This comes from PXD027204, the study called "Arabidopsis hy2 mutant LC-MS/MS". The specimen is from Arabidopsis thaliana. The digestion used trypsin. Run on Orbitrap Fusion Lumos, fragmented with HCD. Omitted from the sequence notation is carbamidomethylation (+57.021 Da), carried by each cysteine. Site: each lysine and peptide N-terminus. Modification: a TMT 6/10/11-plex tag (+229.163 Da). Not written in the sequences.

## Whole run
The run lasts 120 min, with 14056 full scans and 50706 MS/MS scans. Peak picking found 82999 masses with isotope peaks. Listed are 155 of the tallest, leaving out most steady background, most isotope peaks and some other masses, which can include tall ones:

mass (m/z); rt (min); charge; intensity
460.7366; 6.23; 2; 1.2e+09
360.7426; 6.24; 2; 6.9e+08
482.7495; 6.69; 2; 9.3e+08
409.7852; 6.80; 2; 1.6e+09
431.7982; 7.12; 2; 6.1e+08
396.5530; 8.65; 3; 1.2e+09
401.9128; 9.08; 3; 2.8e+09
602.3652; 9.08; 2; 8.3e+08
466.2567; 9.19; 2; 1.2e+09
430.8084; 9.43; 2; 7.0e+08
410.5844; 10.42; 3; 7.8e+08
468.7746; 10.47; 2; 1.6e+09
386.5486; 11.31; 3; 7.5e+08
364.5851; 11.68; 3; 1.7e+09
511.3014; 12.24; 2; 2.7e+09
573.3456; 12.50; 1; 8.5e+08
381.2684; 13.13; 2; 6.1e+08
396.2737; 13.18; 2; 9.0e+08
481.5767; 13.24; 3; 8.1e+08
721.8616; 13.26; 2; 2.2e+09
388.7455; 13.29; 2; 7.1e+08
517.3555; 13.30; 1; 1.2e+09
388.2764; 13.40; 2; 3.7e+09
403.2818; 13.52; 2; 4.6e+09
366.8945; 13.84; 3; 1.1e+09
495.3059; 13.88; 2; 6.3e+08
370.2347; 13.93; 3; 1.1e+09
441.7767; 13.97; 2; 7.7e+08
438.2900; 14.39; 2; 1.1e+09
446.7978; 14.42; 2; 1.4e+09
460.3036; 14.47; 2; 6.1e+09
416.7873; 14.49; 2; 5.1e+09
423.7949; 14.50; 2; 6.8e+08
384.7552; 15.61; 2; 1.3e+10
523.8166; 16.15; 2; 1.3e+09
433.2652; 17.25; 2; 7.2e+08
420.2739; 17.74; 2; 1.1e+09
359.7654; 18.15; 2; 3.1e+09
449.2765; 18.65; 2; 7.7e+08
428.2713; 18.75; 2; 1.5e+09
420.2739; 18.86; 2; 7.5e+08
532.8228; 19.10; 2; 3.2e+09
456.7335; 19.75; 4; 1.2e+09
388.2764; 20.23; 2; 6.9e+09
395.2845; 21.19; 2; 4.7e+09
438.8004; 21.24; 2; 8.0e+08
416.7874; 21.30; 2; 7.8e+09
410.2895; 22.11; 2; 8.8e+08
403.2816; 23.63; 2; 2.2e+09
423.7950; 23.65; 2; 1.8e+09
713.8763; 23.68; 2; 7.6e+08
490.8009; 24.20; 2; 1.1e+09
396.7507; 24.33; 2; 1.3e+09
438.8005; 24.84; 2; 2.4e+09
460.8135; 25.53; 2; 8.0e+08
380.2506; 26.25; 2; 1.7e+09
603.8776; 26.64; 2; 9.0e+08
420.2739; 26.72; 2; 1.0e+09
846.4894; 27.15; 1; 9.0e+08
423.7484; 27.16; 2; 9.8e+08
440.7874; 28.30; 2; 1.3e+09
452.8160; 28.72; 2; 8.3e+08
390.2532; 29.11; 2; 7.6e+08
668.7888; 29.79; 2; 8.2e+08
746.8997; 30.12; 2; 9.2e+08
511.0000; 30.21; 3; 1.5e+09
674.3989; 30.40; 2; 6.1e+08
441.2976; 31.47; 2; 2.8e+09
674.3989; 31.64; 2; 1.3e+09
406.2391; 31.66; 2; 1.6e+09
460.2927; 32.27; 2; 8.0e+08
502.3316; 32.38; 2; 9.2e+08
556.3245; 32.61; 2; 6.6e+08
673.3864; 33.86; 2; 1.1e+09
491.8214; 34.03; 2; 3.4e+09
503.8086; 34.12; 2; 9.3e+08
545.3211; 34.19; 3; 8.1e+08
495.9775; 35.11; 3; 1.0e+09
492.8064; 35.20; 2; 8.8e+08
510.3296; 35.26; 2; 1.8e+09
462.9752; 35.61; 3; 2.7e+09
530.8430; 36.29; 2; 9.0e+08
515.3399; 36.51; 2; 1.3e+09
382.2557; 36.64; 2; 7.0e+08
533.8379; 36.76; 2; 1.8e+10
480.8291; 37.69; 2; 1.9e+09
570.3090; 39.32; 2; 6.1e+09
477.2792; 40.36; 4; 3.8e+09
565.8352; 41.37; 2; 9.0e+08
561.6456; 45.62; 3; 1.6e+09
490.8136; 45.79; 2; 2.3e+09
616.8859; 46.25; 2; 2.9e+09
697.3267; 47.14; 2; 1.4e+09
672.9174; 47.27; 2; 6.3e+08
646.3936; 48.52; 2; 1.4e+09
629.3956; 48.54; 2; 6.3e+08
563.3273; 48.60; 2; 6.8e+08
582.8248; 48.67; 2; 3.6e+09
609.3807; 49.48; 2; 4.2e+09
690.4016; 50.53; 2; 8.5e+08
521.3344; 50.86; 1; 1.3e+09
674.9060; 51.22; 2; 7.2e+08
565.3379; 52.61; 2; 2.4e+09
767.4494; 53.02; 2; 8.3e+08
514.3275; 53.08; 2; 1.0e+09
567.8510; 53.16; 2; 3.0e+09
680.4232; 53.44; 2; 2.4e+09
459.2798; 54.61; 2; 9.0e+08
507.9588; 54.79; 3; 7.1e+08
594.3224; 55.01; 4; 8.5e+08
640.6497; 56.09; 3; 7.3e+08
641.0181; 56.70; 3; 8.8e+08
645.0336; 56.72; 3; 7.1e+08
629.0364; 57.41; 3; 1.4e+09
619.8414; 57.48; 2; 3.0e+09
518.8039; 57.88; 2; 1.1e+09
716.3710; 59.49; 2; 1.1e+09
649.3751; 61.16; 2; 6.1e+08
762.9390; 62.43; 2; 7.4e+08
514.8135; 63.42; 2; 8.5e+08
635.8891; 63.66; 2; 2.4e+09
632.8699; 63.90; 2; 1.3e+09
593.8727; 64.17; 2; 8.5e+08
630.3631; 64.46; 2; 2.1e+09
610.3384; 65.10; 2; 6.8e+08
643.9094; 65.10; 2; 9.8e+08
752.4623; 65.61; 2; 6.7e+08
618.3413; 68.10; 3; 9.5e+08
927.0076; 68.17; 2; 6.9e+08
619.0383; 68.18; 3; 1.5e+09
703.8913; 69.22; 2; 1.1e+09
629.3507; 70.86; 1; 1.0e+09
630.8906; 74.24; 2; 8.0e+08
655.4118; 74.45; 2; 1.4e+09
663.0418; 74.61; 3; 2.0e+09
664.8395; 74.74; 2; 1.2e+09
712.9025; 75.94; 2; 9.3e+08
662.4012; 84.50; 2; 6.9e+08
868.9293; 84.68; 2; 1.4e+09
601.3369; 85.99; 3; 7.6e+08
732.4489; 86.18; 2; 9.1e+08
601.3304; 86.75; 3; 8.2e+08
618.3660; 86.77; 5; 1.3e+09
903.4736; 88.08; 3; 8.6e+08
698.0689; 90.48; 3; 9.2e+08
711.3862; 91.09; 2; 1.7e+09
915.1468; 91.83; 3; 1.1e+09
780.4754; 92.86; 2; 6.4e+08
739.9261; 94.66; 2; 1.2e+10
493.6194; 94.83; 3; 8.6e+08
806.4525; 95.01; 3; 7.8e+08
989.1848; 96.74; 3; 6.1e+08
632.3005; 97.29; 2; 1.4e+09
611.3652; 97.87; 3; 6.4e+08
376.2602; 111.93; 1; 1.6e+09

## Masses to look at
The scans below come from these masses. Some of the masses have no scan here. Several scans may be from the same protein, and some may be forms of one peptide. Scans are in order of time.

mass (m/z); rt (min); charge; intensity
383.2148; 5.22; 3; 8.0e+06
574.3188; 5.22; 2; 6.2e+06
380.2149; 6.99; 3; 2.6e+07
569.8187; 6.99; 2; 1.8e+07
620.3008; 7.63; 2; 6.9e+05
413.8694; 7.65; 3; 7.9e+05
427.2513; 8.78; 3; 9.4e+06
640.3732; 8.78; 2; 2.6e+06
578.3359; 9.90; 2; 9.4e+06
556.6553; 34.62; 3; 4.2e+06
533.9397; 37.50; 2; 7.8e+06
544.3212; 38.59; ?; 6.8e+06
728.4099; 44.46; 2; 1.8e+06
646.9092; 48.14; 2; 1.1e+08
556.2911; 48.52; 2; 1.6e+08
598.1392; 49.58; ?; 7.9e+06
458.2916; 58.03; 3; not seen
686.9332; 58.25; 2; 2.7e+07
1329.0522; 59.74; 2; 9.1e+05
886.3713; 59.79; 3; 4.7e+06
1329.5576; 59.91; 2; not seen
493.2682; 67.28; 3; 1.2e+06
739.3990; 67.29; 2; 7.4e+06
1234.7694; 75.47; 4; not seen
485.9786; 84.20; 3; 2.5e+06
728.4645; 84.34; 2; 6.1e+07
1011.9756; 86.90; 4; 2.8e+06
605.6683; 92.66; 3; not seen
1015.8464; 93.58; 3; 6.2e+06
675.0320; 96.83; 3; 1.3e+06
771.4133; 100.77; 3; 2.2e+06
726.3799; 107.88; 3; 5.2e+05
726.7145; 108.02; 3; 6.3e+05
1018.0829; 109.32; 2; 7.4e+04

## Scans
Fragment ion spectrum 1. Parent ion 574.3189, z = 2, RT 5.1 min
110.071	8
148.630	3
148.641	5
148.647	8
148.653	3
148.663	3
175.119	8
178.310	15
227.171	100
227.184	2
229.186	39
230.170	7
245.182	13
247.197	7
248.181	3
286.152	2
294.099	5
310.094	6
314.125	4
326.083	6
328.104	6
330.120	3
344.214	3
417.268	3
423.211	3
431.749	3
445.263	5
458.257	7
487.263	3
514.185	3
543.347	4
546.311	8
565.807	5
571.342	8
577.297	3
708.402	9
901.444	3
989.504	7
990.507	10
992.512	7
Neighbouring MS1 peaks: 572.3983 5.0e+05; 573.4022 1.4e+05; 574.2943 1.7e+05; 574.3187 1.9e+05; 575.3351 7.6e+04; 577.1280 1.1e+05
Peptide call: NNIHHQR (98%)
From: Eukaryotic translation initiation factor 3 subunit D (TIF3D1, P56820)
Fragment assignments: 708.402 b4, 571.342 b3, 110.071 H immonium, 175.119 y1, 230.170 tag ion, 458.257 b2, 565.807 parent-NH3++, 543.347 a3, 577.297 y4, 423.211 y3-NH3, 344.214 b1, 487.263 b6++, 286.152 y2-NH3

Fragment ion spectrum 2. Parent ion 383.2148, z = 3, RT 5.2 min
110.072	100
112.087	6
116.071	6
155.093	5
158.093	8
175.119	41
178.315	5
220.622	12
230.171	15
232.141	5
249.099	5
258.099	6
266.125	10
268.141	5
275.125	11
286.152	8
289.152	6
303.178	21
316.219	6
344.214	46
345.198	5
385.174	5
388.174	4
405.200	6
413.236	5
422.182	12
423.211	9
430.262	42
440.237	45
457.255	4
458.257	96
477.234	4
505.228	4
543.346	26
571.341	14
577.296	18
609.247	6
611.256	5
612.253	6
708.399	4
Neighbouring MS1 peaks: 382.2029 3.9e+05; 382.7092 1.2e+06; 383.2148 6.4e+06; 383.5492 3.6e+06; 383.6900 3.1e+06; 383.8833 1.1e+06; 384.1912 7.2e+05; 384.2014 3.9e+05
Same neutral mass as scan 1, in a different charge state and at about the same time. The peaks in common include scan 1's b1, b2, b3, b4, y1 and y4.
Peptide call: NNIHHQR (99%)
From: Eukaryotic translation initiation factor 3 subunit D (TIF3D1, P56820)
Fragment assignments: 110.072 H immonium, 458.257 b2, 344.214 b1, 440.237 y3, 430.262 a2, 175.119 y1, 543.346 a3, 303.178 y2, 577.296 y4, 230.171 tag ion, 571.341 b3, 220.622 y3++, 275.125 int. HH, 266.125 int. HQ, 423.211 y3-NH3, 158.093 y1-NH3, 286.152 y2-NH3, 289.152 y4++, 316.219 a1, 112.087 R-NH3 immonium, 708.399 b4

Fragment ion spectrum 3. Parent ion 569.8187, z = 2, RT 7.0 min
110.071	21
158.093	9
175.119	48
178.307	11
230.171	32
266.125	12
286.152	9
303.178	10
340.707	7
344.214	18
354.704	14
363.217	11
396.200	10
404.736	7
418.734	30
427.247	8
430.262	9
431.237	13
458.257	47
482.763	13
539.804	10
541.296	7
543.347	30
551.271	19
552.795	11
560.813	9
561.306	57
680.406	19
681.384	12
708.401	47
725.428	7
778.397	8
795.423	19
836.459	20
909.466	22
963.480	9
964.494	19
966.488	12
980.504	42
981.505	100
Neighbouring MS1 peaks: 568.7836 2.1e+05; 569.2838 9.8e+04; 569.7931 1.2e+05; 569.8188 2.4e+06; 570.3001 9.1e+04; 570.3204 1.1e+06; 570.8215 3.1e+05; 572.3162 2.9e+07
Peptide call: NNIHQQR (95%)
From: a variant or close relative of Eukaryotic translation initiation factor 3 subunit D (TIF3D1, P56820)
Fragment assignments: 561.306 parent-NH3++, 175.119 y1, 708.401 b4, 458.257 b2, 230.171 tag ion, 418.734 b5++, 543.347 a3, 110.071 H immonium, 836.459 b5, 680.406 a4, 795.423 y6, 551.271 y4-NH3, 344.214 b1, 354.704 b4++, 482.763 b6++, 431.237 y3, 681.384 y5, 266.125 int. HQ, 303.178 y2, 560.813 parent-H2O++, 430.262 a2, 158.093 y1-NH3, 286.152 y2-NH3, 778.397 y6-NH3

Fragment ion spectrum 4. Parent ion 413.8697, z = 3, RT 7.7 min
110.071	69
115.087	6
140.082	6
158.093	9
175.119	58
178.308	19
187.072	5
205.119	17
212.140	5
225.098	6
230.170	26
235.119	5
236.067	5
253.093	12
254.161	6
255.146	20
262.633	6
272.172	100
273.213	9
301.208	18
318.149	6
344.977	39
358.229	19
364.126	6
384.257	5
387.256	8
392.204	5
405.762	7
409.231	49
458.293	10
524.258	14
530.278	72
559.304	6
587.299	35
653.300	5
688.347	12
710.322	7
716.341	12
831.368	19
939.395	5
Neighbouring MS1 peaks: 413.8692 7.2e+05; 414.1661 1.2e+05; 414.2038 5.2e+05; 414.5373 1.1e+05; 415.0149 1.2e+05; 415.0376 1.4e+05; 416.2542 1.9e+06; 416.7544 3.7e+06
Peptide call: AGGDGEDHPR (99%)
From: hypothetical protein (AN1_LOCUS17585, A0A654FMQ8)
Fragment assignments: 272.172 y2, 530.278 b4, 110.071 H immonium, 175.119 y1, 409.231 y3, 587.299 b5, 230.170 tag ion, 255.146 y2-NH3, 358.229 b2, 831.368 b7, 301.208 b1, 205.119 y3++, 524.258 y4, 716.341 b6, 253.093 int. DH, 688.347 a6, 158.093 y1-NH3, 273.213 a1, 387.256 a3, 710.322 y6, 262.633 y4++, 254.161 y2-H2O, 559.304 a5, 225.098 int. DH-CO, 318.149 y5-H2O++, 653.300 y5, 235.119 int. HP, 392.204 y3-NH3, 939.395 y9, 187.072 int. GE

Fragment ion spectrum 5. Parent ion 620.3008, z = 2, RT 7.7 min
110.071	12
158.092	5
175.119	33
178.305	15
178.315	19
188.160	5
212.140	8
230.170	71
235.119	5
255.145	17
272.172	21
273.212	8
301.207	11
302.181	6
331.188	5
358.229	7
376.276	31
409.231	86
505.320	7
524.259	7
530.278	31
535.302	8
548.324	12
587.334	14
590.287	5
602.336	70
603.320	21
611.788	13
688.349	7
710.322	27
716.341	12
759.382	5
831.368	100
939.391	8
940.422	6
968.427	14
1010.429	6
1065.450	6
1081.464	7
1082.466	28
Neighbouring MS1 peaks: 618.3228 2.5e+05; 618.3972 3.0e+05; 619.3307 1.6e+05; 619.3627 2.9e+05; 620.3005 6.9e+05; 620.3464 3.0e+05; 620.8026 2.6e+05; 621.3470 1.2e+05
Same neutral mass as scan 4, at another charge and at about the same time. Shared peaks include scan 4's b6, b7, y1, y2, y3, y4, y6 and y9.
Peptide call: AGGDGEDHPR (99%)
From: hypothetical protein (AN1_LOCUS17585, A0A654FMQ8)
Fragment assignments: 831.368 b7, 409.231 y3, 230.170 tag ion, 175.119 y1, 530.278 b4, 710.322 y6, 272.172 y2, 255.145 y2-NH3, 968.427 b8, 611.788 parent-NH3++, 716.341 b6, 110.071 H immonium, 301.207 b1, 273.212 a1, 939.391 y9, 688.349 a6, 358.229 b2, 524.259 y4, 158.092 y1-NH3, 235.119 int. HP

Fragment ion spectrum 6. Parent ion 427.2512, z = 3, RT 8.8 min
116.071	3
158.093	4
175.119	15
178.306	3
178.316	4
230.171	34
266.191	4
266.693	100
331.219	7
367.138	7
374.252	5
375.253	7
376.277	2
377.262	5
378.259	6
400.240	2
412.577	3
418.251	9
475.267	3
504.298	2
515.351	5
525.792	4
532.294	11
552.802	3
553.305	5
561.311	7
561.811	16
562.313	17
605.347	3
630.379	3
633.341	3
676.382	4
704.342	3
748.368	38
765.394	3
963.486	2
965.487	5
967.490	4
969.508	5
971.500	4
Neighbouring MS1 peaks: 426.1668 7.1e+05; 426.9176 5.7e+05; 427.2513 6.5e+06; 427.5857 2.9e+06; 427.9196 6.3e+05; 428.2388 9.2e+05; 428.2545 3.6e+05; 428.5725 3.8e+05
Peptide call: TSNTDKR (99%)
From: Cyclase-like protein 1 (CYCLASE1, Q93V74)
Fragment assignments: 266.693 y2++, 748.368 b5, 230.171 tag ion, 175.119 y1, 532.294 b3, 418.251 b2, 331.219 b1, 515.351 y2-NH3, 158.093 y1-NH3, 633.341 b4, 630.379 y3-NH3, 605.347 a4, 475.267 y6++, 504.298 a3, 400.240 b2-H2O

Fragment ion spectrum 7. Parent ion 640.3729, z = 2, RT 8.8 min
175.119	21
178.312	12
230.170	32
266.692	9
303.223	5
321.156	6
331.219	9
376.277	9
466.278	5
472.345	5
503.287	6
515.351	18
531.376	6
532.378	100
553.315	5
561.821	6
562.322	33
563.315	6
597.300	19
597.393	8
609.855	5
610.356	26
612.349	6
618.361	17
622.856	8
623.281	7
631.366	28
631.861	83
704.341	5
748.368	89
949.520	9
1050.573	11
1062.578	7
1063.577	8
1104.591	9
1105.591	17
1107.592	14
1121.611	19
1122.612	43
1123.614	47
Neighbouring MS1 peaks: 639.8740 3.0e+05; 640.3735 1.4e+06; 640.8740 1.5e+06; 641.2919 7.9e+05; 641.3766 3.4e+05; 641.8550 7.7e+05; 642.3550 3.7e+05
Same neutral mass as scan 6, at another charge and at about the same time. Recurring here: that scan's b1, b5 and y1.
Peptide call: TSNTDKR (90%)
From: Cyclase-like protein 1 (CYCLASE1, Q93V74)
Fragment assignments: 532.378 y2, 748.368 b5, 631.861 parent-NH3++, 230.170 tag ion, 631.366 parent-H2O++, 175.119 y1, 515.351 y2-NH3, 949.520 y6, 331.219 b1, 303.223 a1, 553.315 b6++

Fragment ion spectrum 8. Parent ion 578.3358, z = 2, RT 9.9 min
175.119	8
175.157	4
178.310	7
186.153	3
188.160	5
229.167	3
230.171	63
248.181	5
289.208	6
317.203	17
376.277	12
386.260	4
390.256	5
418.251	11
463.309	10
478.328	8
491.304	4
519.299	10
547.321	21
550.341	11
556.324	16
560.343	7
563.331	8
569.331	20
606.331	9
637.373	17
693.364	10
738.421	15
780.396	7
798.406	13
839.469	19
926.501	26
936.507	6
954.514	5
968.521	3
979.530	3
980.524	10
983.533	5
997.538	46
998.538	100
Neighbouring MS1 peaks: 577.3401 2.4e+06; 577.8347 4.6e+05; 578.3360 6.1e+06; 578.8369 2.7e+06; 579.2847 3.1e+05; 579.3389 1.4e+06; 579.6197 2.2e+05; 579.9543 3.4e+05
Peptide call: STTSSSK (99%)
From: P-loop containing nucleoside triphosphate hydrolases superfamily protein (KIN73, F4J8L2) (or a close relative)
Fragment assignments: 230.171 tag ion, 569.331 parent-H2O++, 839.469 y6, 317.203 b1, 637.373 y4, 738.421 y5, 376.277 y1, 550.341 y3, 418.251 b2, 519.299 b3, 693.364 b5, 463.309 y2, 606.331 b4, 780.396 b6, 289.208 a1, 390.256 a2, 491.304 a3

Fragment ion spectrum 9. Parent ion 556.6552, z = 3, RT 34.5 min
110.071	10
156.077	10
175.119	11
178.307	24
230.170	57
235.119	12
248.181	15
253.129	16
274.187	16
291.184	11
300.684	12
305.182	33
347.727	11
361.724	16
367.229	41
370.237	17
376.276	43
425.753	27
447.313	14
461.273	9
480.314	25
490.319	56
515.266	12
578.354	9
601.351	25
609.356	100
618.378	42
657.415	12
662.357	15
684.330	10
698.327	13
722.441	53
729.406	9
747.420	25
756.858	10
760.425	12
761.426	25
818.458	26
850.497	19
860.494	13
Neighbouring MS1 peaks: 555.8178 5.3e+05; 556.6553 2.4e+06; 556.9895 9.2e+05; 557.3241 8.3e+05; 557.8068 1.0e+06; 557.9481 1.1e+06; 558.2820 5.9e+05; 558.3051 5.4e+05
Peptide call: HIEIQAEQNK (99%)
From: P-loop containing nucleoside triphosphate hydrolases superfamily protein (KIN73, F4J8L2)
Fragment assignments: 609.356 b3, 230.170 tag ion, 490.319 y2, 722.441 b4, 376.276 y1, 618.378 y3, 367.229 b1, 305.182 b3++, 425.753 b5++, 818.458 y5, 747.420 y4, 480.314 b2, 601.351 y3-NH3, 850.497 b5, 361.724 b4++, 110.071 H immonium, 461.273 b6++, 729.406 y4-H2O

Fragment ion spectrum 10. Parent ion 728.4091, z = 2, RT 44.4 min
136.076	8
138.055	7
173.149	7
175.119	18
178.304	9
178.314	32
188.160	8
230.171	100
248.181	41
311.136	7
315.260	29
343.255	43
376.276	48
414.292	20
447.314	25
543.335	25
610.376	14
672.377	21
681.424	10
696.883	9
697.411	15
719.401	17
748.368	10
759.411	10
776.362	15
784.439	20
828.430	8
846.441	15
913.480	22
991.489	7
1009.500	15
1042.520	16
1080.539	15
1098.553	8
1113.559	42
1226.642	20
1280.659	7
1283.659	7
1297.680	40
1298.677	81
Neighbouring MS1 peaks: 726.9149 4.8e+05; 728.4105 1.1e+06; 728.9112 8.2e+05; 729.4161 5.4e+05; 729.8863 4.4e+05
Peptide call: LAEESSYAK (99%)
From: P-loop containing nucleoside triphosphate hydrolases superfamily protein (KIN73, F4J8L2) (or a close relative)
Fragment assignments: 230.171 tag ion, 376.276 y1, 343.255 b1, 1113.559 y8, 315.260 a1, 543.335 b3, 447.314 y2, 913.480 y6, 672.377 b4, 784.439 y5, 414.292 b2, 719.401 parent-H2O++, 1042.520 y7, 697.411 y4, 846.441 b6, 1080.539 b8, 1009.500 b7, 610.376 y3, 759.411 b5, 136.076 Y immonium, 828.430 b6-H2O, 991.489 b7-H2O

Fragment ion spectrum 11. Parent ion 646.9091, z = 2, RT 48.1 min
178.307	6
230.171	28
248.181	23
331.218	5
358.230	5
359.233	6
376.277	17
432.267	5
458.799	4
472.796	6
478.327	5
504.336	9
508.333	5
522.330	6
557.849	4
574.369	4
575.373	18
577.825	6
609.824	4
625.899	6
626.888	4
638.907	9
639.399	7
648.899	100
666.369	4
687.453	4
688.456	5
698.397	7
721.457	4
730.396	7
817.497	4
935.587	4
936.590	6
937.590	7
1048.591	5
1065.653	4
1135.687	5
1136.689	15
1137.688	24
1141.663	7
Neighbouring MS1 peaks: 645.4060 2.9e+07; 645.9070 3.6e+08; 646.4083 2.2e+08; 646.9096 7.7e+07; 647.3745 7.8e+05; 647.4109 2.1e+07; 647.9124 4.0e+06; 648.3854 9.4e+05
Peptide call: not identified

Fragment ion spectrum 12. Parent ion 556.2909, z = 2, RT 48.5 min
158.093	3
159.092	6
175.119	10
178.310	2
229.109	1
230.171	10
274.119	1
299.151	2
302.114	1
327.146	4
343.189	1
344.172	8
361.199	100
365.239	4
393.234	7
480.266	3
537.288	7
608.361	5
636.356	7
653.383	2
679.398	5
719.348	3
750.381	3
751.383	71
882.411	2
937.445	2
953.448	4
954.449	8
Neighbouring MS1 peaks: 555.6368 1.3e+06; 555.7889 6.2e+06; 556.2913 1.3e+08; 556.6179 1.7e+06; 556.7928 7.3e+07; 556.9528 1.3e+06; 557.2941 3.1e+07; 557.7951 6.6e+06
Peptide call: YSGVDWR (99%)
From: Eukaryotic translation initiation factor 3 subunit D (TIF3D1, P56820)
Fragment assignments: 361.199 y2, 751.383 b5, 175.119 y1, 230.171 tag ion, 344.172 y2-NH3, 393.234 b1, 636.356 b4, 537.288 b3, 159.092 W immonium, 608.361 a4, 365.239 a1, 480.266 b2, 719.348 y6, 158.093 y1-NH3, 343.189 y2-H2O, 302.114 int. DW, 274.119 int. DW-CO

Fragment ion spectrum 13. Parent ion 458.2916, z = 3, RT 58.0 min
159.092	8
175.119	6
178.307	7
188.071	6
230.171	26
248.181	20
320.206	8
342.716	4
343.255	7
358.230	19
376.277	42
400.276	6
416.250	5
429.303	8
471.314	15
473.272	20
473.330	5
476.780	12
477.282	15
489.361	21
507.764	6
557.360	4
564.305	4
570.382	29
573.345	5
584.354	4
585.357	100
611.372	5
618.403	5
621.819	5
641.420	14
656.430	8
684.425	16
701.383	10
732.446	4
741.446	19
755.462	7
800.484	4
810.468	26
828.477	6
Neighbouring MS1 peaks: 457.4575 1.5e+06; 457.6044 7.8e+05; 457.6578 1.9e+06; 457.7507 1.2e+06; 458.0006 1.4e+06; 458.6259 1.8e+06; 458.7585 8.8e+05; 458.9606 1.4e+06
Peptide call: GAVLANELK (95%)
From: a variant or close relative of Eukaryotic translation initiation factor 3 subunit D (TIF3D1, P56820)
Fragment assignments: 376.277 y1, 570.382 b4, 230.171 tag ion, 489.361 y2, 358.230 b2, 641.420 b5, 429.303 a3, 755.462 b6, 618.403 y3, 732.446 y4

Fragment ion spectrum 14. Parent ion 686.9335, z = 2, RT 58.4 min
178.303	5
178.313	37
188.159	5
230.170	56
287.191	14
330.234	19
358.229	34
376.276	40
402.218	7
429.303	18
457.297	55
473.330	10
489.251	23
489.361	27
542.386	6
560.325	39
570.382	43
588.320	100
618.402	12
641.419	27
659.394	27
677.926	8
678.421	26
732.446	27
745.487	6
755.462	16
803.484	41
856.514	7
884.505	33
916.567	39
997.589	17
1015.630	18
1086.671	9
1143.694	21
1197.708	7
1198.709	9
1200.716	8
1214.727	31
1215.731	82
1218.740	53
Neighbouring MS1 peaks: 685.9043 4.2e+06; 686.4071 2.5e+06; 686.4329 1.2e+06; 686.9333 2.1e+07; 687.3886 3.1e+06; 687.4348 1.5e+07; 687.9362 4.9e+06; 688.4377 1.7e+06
The same neutral mass as scan 13, in a different charge state and at about the same time. Recurring here: that scan's b2, b4, b5, b6, y1, y2, y3 and y4.
Peptide call: GAVLANELK (99%)
From: a variant or close relative of Eukaryotic translation initiation factor 3 subunit D (TIF3D1, P56820)
Fragment assignments: 230.170 tag ion, 457.297 b3, 570.382 b4, 803.484 y5, 376.276 y1, 916.567 y6, 358.229 b2, 884.505 b7, 732.446 y4, 641.419 b5, 489.361 y2, 678.421 parent-NH3++, 330.234 a2, 1015.630 y7, 429.303 a3, 997.589 b8, 755.462 b6, 287.191 b1, 618.402 y3, 1086.671 y8, 677.926 parent-H2O++, 856.514 a7, 542.386 a4

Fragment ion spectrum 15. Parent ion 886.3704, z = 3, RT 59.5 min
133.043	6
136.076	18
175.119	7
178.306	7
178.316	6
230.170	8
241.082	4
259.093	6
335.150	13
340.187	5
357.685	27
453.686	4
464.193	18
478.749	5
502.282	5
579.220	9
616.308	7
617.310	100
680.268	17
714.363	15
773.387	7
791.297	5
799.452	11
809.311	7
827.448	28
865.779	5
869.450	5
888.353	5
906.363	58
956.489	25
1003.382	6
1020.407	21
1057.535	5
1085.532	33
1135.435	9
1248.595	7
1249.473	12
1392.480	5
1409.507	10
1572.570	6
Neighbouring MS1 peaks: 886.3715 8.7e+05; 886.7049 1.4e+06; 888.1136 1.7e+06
Peptide call: AGGSDPLEEYCNDNPETDECR (99%)
From: Calvin cycle protein CP12-1, chloroplastic (CP12-1, O22914)
Fragment assignments: 617.310 b5, 906.363 y7, 1085.532 b9, 827.448 b7, 956.489 b8, 1020.407 y8, 136.076 Y immonium, 464.193 y3, 680.268 y5, 714.363 b6, 335.150 y2, 1249.473 y10, 799.452 a7, 1409.507 y11, 1135.435 y9, 579.220 y4, 230.170 tag ion, 1248.595 b10, 809.311 y6, 175.119 y1, 133.043 C(cam) immonium, 1003.382 y8-NH3, 1572.570 y12, 259.093 int. EE, 888.353 y7-H2O, 340.187 int. PLE, 502.282 b4, 1057.535 a9, 1392.480 y11-NH3, 791.297 y6-H2O, 453.686 y7++, 241.082 int. EE-H2O

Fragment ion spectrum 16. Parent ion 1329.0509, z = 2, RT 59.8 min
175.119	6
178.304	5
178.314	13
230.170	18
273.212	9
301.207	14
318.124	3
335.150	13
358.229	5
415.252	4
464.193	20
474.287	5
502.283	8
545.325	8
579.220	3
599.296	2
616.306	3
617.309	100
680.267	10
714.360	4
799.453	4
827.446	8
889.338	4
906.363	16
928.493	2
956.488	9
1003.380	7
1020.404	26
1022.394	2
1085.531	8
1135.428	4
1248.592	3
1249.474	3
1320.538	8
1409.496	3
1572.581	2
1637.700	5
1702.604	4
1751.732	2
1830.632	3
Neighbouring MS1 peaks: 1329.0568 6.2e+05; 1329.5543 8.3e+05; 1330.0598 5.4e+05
Same neutral mass as scan 15, at another charge and at about the same time. Shared peaks include that scan's y4, y5, y7, y8, y9, y10, y11 and y12.
Peptide call: AGGSDPLEEYCNDNPETDECR (99%)
From: Calvin cycle protein CP12-1, chloroplastic (CP12-1, O22914)
Fragment assignments: 617.309 b5, 1020.404 y8, 464.193 y3, 230.170 tag ion, 906.363 y7, 301.207 b1, 335.150 y2, 680.267 y5, 273.212 a1, 956.488 b8, 1320.538 parent-NH3++, 1085.531 b9, 502.283 b4, 827.446 b7, 1003.380 y8-NH3, 175.119 y1, 358.229 b2, 474.287 a4, 1637.700 b13, 415.252 b3, 1135.428 y9, 889.338 y7-NH3, 799.453 a7, 714.360 b6, 318.124 y2-NH3, 1249.474 y10, 579.220 y4, 1409.496 y11, 1248.592 b10, 928.493 a8, 599.296 b5-H2O, 1572.581 y12, 1751.732 b14

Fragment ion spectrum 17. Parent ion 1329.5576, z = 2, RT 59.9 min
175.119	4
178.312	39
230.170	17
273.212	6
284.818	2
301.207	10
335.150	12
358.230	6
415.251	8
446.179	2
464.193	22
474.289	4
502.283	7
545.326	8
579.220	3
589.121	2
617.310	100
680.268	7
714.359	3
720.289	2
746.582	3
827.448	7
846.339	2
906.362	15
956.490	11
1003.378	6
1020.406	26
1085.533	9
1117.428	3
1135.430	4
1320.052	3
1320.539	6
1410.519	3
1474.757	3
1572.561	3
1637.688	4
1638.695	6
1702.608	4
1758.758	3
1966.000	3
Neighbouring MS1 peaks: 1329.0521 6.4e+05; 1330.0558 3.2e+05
Peptide call: AGGSDPLEEYCNDNPETDECR as its M+1 isotope (98%)
From: Calvin cycle protein CP12-1, chloroplastic (CP12-1, O22914)
Fragment assignments: 617.310 b5, 1020.406 y8, 464.193 y3, 230.170 tag ion, 906.362 y7, 335.150 y2, 956.490 b8, 301.207 b1, 1085.533 b9, 415.251 b3, 680.268 y5, 827.448 b7, 502.283 b4, 273.212 a1, 1638.695 b13 isotope, 1320.539 parent-NH3++, 1003.378 y8-NH3, 358.230 b2, 175.119 y1, 474.289 a4, 1637.688 b13, 1135.430 y9, 1572.561 y12, 1320.052 parent-H2O++, 579.220 y4, 1117.428 y9-H2O, 714.359 b6, 446.179 y3-H2O

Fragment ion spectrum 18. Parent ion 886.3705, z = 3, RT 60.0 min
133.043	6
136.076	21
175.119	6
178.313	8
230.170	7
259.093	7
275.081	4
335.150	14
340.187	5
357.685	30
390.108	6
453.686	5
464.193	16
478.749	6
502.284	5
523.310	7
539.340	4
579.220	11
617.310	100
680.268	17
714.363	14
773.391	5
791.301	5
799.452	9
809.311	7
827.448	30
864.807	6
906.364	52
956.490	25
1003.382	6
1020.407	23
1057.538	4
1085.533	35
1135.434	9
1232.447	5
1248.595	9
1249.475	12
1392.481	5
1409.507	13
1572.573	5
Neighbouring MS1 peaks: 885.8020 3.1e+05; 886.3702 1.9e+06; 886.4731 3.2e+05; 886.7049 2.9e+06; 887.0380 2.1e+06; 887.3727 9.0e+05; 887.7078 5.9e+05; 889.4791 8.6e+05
Same precursor as scan 15. Shared peaks include that scan's y6, y7, y7++, y8, y9, y10, y11 and y12.
Peptide call: AGGSDPLEEYCNDNPETDECR (99%)
From: Calvin cycle protein CP12-1, chloroplastic (CP12-1, O22914)
Fragment assignments: 617.310 b5, 906.364 y7, 1085.533 b9, 827.448 b7, 956.490 b8, 1020.407 y8, 136.076 Y immonium, 680.268 y5, 464.193 y3, 335.150 y2, 714.363 b6, 1409.507 y11, 1249.475 y10, 579.220 y4, 1135.434 y9, 1248.595 b10, 799.452 a7, 809.311 y6, 259.093 int. EE, 230.170 tag ion, 175.119 y1, 390.108 int. CND, 133.043 C(cam) immonium, 1003.382 y8-NH3, 453.686 y7++, 340.187 int. PLE, 1232.447 y10-NH3, 791.301 y6-H2O, 502.284 b4, 1572.573 y12, 1392.481 y11-NH3, 1057.538 a9, 275.081 int. CN

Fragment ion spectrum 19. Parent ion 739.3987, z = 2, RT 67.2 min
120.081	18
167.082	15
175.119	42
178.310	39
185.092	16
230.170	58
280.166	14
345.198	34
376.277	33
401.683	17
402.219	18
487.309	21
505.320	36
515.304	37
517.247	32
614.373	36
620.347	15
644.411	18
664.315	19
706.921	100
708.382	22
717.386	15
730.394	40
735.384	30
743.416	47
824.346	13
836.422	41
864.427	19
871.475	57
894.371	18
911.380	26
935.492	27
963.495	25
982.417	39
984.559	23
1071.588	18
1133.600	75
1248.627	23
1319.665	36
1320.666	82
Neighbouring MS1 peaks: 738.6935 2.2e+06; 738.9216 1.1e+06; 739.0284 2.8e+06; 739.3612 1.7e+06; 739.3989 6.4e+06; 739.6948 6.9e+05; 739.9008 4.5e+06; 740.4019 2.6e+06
Peptide call: DGLVEQISMTR (99%)
From: Beta-galactosidase 2 (BGAL2, Q9LFA6)
Fragment assignments: 1133.600 y10, 230.170 tag ion, 871.475 b6, 743.416 b5, 175.119 y1, 730.394 parent-H2O++, 515.304 b3, 614.373 b4, 345.198 b1, 735.384 y6, 963.495 y8, 984.559 b7, 487.309 a3, 864.427 y7, 402.219 b2, 1071.588 b8

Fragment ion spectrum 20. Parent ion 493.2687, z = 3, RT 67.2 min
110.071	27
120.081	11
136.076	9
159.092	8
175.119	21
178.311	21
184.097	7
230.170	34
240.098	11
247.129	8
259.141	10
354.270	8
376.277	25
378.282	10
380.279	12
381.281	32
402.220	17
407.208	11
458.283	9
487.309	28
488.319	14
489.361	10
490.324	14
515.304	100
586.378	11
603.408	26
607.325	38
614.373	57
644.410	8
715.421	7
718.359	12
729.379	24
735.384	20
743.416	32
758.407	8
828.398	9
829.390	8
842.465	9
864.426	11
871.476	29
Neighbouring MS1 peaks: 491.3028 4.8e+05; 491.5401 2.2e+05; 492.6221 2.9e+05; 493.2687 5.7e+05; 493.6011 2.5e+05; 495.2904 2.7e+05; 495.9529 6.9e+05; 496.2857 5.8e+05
Same neutral mass as scan 19, in a different charge state and at about the same time. Shared peaks include that scan's b2, b3, b4, b5, b6, y1, y6 and y7.
Peptide call: DGLVEQISMTR (99%)
From: Beta-galactosidase 2 (BGAL2, Q9LFA6)
Fragment assignments: 515.304 b3, 614.373 b4, 607.325 y5, 230.170 tag ion, 743.416 b5, 871.476 b6, 487.309 a3, 175.119 y1, 735.384 y6, 402.220 b2, 718.359 y6-NH3, 864.426 y7, 586.378 a4, 407.208 y3, 259.141 y2-NH3, 715.421 a5

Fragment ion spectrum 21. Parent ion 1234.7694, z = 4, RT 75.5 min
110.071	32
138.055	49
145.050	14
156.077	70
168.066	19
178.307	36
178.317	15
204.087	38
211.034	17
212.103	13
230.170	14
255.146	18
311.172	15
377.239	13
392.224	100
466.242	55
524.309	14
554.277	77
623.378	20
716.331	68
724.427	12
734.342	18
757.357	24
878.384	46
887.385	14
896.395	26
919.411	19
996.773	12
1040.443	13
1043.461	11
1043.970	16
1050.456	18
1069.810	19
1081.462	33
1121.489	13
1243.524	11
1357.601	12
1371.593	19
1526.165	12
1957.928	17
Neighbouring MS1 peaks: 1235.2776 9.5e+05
Peptide call: no reliable match

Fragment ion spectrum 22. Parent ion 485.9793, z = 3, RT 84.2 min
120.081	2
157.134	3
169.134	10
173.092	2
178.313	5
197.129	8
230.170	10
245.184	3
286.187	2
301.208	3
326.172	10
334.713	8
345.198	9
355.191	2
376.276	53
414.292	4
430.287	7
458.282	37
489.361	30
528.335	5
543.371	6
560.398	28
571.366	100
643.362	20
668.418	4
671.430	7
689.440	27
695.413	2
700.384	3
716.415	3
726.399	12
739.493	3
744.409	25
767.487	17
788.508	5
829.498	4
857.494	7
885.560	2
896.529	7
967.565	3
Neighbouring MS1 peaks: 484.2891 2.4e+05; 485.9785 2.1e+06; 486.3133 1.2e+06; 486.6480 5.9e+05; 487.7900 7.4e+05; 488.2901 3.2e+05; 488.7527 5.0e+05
Peptide call: DIIPVEALK (99%)
From: Cyclase-like protein 1 (CYCLASE1, Q93V74) (or a close relative)
Fragment assignments: 571.366 b3, 376.276 y1, 458.282 b2, 489.361 y2, 560.398 y3, 689.440 y4, 767.487 b5, 326.172 int. PVE, 169.134 int. PV-CO, 230.170 tag ion, 345.198 b1, 197.129 int. PV, 671.430 y4-H2O, 896.529 b6, 430.287 a2, 543.371 a3, 788.508 y5, 668.418 b4, 967.565 b7, 739.493 a5, 245.184 y2++, 885.560 y6

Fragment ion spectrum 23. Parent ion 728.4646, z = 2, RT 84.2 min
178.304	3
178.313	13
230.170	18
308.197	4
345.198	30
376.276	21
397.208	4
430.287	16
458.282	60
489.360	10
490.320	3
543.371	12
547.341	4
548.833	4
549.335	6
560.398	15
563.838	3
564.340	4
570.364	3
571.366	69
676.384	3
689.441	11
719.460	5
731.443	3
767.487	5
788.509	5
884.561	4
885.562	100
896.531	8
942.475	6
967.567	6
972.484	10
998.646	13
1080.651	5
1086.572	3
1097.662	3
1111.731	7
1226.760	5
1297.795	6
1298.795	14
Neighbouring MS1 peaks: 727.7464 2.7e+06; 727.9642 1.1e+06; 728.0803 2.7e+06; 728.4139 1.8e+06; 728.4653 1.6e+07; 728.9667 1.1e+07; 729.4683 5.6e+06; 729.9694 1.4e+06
Same neutral mass as scan 22, in a different charge state and at about the same time. Shared peaks include that scan's b6, b7, y1, y2, y3, y4, y5 and y6.
Peptide call: DIIPVEALK (99%)
From: Cyclase-like protein 1 (CYCLASE1, Q93V74) (or a close relative)
Fragment assignments: 885.562 y6, 571.366 b3, 458.282 b2, 345.198 b1, 376.276 y1, 230.170 tag ion, 430.287 a2, 560.398 y3, 998.646 y7, 543.371 a3, 689.441 y4, 489.360 y2, 896.531 b6, 1111.731 y8, 967.567 b7, 767.487 b5, 1080.651 b8, 719.460 parent-H2O++, 788.509 y5, 397.208 int. PVEA
Likely co-fragmented peptide: STPVNEDIPPLLEGGGK, charge 3, m/z 727.75; its peaks: 490.320 y3, 547.341 y4, 676.384 y5, 972.484 b7

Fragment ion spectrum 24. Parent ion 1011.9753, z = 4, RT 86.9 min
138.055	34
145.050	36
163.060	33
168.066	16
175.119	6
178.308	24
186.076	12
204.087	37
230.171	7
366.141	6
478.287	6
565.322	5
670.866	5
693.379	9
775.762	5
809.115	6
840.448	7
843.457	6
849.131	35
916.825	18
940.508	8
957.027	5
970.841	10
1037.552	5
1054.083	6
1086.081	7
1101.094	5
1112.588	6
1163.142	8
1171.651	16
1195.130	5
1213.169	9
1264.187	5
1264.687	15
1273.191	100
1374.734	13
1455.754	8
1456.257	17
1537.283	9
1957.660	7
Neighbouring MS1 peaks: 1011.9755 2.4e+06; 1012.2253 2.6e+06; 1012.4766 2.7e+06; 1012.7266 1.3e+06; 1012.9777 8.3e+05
Peptide call: unknown

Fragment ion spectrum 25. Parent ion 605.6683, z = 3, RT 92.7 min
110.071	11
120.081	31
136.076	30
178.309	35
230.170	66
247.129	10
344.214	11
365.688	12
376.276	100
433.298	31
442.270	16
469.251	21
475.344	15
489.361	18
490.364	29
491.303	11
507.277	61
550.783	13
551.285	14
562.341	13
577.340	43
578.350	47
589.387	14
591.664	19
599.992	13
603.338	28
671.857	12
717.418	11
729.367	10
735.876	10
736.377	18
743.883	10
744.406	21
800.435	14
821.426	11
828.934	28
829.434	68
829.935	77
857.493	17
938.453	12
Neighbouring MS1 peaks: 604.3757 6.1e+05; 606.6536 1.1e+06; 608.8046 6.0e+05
Peptide call: not identified

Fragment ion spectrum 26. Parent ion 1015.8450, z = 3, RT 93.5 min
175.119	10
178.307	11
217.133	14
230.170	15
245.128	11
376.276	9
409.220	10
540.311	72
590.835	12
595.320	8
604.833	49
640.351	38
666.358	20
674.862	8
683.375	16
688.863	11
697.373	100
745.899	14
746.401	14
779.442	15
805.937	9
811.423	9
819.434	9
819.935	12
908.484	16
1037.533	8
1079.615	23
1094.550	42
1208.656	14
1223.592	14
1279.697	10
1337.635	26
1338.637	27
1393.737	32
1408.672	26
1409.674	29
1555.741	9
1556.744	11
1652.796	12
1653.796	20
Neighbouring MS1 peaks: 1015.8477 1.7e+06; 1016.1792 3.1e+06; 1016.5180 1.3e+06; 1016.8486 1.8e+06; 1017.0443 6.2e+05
Peptide call: KETFDEANPFANEGEEIASVAYR (99%)
From: Eukaryotic translation initiation factor 3 subunit D (TIF3D1, P56820)
Fragment assignments: 697.373 b8++, 540.311 b5++, 604.833 b6++, 1094.550 y10, 640.351 b7++, 1393.737 b8, 1409.674 y13 isotope, 1338.637 y12 isotope, 1408.672 y13, 1337.635 y12, 1079.615 b5, 1653.796 y15 isotope, 666.358 y6, 908.484 y8, 779.442 y7, 230.170 tag ion, 217.133 int. PF-CO, 1223.592 y11, 746.401 b9++ isotope, 745.899 b9++, 1208.656 b6, 819.935 b10++ isotope, 1652.796 y15, 245.128 int. PF, 1556.744 y14 isotope, 688.863 b8-NH3++, 1279.697 b7, 175.119 y1, 409.220 y3, 819.434 b10++, 1555.741 y14, 595.320 y5, 1037.533 y9

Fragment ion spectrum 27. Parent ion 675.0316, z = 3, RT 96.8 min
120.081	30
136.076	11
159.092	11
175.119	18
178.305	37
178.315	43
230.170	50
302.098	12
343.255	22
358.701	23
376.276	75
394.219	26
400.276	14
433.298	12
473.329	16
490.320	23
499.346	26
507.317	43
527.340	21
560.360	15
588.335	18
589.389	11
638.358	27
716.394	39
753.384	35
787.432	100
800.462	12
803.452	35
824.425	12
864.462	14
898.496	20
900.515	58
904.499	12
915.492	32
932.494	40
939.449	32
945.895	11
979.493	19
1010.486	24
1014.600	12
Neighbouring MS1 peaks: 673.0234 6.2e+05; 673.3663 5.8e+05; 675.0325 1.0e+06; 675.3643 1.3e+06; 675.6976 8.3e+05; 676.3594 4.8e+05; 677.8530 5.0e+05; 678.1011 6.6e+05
Peptide call: WTAQALLAN(+0.98)ADMMK (90%)
From: Eukaryotic translation initiation factor 3 subunit D (TIF3D1, P56820)
Fragment assignments: 787.432 b5, 376.276 y1, 900.515 b6, 230.170 tag ion, 507.317 y2, 716.394 b4, 753.384 y4, 939.449 y6, 638.358 y3, 1010.486 y7, 588.335 b3, 302.098 int. N(+0.98)AD, 824.425 y5, 159.092 W immonium

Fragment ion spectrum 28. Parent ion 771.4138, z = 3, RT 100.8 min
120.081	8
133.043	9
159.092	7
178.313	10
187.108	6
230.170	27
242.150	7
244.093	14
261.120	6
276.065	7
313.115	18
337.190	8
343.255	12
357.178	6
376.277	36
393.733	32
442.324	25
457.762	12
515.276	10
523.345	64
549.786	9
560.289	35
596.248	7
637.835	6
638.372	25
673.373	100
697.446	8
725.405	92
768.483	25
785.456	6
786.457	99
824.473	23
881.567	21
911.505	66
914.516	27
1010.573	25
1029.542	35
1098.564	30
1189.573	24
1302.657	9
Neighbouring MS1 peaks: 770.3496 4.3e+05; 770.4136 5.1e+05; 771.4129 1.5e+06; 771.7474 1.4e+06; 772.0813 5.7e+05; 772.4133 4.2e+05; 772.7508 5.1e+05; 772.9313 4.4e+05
Peptide call: SAGDLLQDCLVSVSDFK (99%)
From: AP-5 complex subunit beta-like protein (At3g19870, Q9LT22)
Fragment assignments: 673.373 b5, 786.457 b6, 725.405 y4, 911.505 y6, 523.345 y2, 376.277 y1, 560.289 b4, 1029.542 b8, 914.516 b7, 230.170 tag ion, 1010.573 y7, 638.372 y3, 1189.573 b9, 824.473 y5, 244.093 int. QD, 1302.657 b10, 133.043 C(cam) immonium, 120.081 F immonium, 242.150 int. LQ, 276.065 int. DC, 187.108 int. VS, 357.178 int. LQD

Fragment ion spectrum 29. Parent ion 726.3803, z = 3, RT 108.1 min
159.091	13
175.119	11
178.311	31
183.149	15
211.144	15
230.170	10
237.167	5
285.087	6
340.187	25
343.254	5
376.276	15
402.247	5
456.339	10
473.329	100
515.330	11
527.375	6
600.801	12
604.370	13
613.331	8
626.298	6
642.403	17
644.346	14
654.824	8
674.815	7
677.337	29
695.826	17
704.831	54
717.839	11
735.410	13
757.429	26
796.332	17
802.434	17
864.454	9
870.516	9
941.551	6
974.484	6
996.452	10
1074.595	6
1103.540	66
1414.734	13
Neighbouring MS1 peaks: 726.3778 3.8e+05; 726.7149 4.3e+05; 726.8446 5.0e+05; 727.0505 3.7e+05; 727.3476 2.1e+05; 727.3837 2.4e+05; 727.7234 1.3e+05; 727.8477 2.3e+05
Peptide call: LIADCWDPLEMMPK (99%)
From: Isoamylase 2, chloroplastic (ISA2, Q8L735)
Fragment assignments: 473.329 y2, 1103.540 b7, 340.187 int. PLE, 802.434 b5, 642.403 b4, 211.144 int. PL, 376.276 y1, 183.149 int. PL-CO, 604.370 y3, 159.091 W immonium, 735.410 y4, 456.339 b2, 230.170 tag ion, 864.454 y5, 1074.595 y7, 527.375 b3, 237.167 y2++, 343.254 b1

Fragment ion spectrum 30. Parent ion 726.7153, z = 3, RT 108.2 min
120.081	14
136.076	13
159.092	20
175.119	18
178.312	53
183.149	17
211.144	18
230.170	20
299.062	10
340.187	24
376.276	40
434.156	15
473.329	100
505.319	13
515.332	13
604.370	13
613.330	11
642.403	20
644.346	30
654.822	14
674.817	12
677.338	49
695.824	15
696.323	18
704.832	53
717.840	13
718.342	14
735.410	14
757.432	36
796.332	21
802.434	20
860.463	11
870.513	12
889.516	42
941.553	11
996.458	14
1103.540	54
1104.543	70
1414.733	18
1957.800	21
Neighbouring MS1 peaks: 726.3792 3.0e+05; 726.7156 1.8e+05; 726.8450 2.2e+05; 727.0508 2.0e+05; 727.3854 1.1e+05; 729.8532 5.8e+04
Peptide call: LIADCWDPLEMMPK as its M+1 isotope (99%)
From: Isoamylase 2, chloroplastic (ISA2, Q8L735)
Fragment assignments: 473.329 y2, 1104.543 b7 isotope, 1103.540 b7, 376.276 y1, 340.187 int. PLE, 642.403 b4, 230.170 tag ion, 159.092 W immonium, 802.434 b5, 735.410 y4, 604.370 y3

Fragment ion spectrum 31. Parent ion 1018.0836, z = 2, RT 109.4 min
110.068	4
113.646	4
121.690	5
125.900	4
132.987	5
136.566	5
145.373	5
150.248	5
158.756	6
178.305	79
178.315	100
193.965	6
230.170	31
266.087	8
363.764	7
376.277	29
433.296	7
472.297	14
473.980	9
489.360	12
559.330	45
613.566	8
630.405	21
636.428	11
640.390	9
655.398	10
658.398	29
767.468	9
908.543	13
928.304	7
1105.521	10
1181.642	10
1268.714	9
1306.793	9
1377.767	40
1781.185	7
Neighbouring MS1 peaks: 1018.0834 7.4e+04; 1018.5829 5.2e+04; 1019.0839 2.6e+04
Peptide call: LESVPVGIEDMFLK (99%)
From: AP-5 complex subunit beta-like protein (At3g19870, Q9LT22)
Fragment assignments: 559.330 b3, 1377.767 y10, 230.170 tag ion, 658.398 b4, 376.277 y1, 630.405 a4, 472.297 b2, 489.360 y2, 636.428 y3, 1181.642 y8, 767.468 y4, 640.390 b4-H2O

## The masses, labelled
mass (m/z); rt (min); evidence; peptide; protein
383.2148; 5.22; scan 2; NNIHHQR; TIF3D1
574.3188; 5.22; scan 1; NNIHHQR; TIF3D1
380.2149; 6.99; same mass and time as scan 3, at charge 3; NNIHQQR; a variant or close relative of TIF3D1
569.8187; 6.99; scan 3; NNIHQQR; a variant or close relative of TIF3D1
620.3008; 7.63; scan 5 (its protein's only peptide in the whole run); AGGDGEDHPR; hypothetical protein (A0A654FMQ8) (rests on one peptide)
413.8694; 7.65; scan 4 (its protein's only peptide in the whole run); AGGDGEDHPR; hypothetical protein (A0A654FMQ8) (rests on one peptide)
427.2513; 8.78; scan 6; TSNTDKR; CYCLASE1
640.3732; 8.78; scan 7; TSNTDKR; CYCLASE1
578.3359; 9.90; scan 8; STTSSSK; KIN73 (or a close relative)
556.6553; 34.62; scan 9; HIEIQAEQNK; KIN73
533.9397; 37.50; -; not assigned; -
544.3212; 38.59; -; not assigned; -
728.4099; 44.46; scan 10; LAEESSYAK; KIN73 (or a close relative)
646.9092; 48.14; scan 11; not assigned; -
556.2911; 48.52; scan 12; YSGVDWR; TIF3D1
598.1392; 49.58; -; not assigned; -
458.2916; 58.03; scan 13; GAVLANELK; a variant or close relative of TIF3D1
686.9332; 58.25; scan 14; GAVLANELK; a variant or close relative of TIF3D1
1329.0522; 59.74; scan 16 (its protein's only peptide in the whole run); AGGSDPLEEYCNDNPETDECR; CP12-1 (rests on one peptide)
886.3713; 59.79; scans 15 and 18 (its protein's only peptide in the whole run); AGGSDPLEEYCNDNPETDECR; CP12-1 (rests on one peptide)
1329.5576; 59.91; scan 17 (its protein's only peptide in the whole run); AGGSDPLEEYCNDNPETDECR as its M+1 isotope; CP12-1 (rests on one peptide)
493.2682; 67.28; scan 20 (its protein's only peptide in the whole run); DGLVEQISMTR; BGAL2 (rests on one peptide)
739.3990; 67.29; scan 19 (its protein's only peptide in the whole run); DGLVEQISMTR; BGAL2 (rests on one peptide)
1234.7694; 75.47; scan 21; not assigned; -
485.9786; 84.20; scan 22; DIIPVEALK; CYCLASE1 (or a close relative)
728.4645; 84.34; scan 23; DIIPVEALK; CYCLASE1 (or a close relative)
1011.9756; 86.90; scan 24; not assigned; -
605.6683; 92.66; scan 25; not assigned; -
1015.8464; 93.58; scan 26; KETFDEANPFANEGEEIASVAYR; TIF3D1
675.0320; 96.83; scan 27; WTAQALLAN(+0.98)ADMMK; TIF3D1
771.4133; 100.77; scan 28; SAGDLLQDCLVSVSDFK; AP-5 complex subunit beta-like protein (Q9LT22)
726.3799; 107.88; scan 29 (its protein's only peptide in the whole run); LIADCWDPLEMMPK; ISA2 (rests on one peptide)
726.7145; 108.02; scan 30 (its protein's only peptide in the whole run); LIADCWDPLEMMPK as its M+1 isotope; ISA2 (rests on one peptide)
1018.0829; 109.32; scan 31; LESVPVGIEDMFLK; AP-5 complex subunit beta-like protein (Q9LT22)

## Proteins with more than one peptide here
- Scans 1, 2, 3, 12, 13, 14, 26 and 27: 6 peptides of Eukaryotic translation initiation factor 3 subunit D (TIF3D1, P56820) or of its close relatives.
- Scans 6, 7, 22 and 23: 2 peptides of Cyclase-like protein 1 (CYCLASE1, Q93V74). These scans cover residues 153-159 and 215-223 of its 255 residues. 1 of the peptides could also come from a close relative.
- Scans 8, 9 and 10: 3 peptides of P-loop containing nucleoside triphosphate hydrolases superfamily protein (KIN73, F4J8L2). These scans cover residues 23-29, 387-396 and 881-889 of its 1044 residues. 2 of the peptides could also come from a close relative.
- Scans 28 and 31: 2 peptides of AP-5 complex subunit beta-like protein (At3g19870, Q9LT22). These scans cover residues 413-429 and 904-917 of its 1117 residues.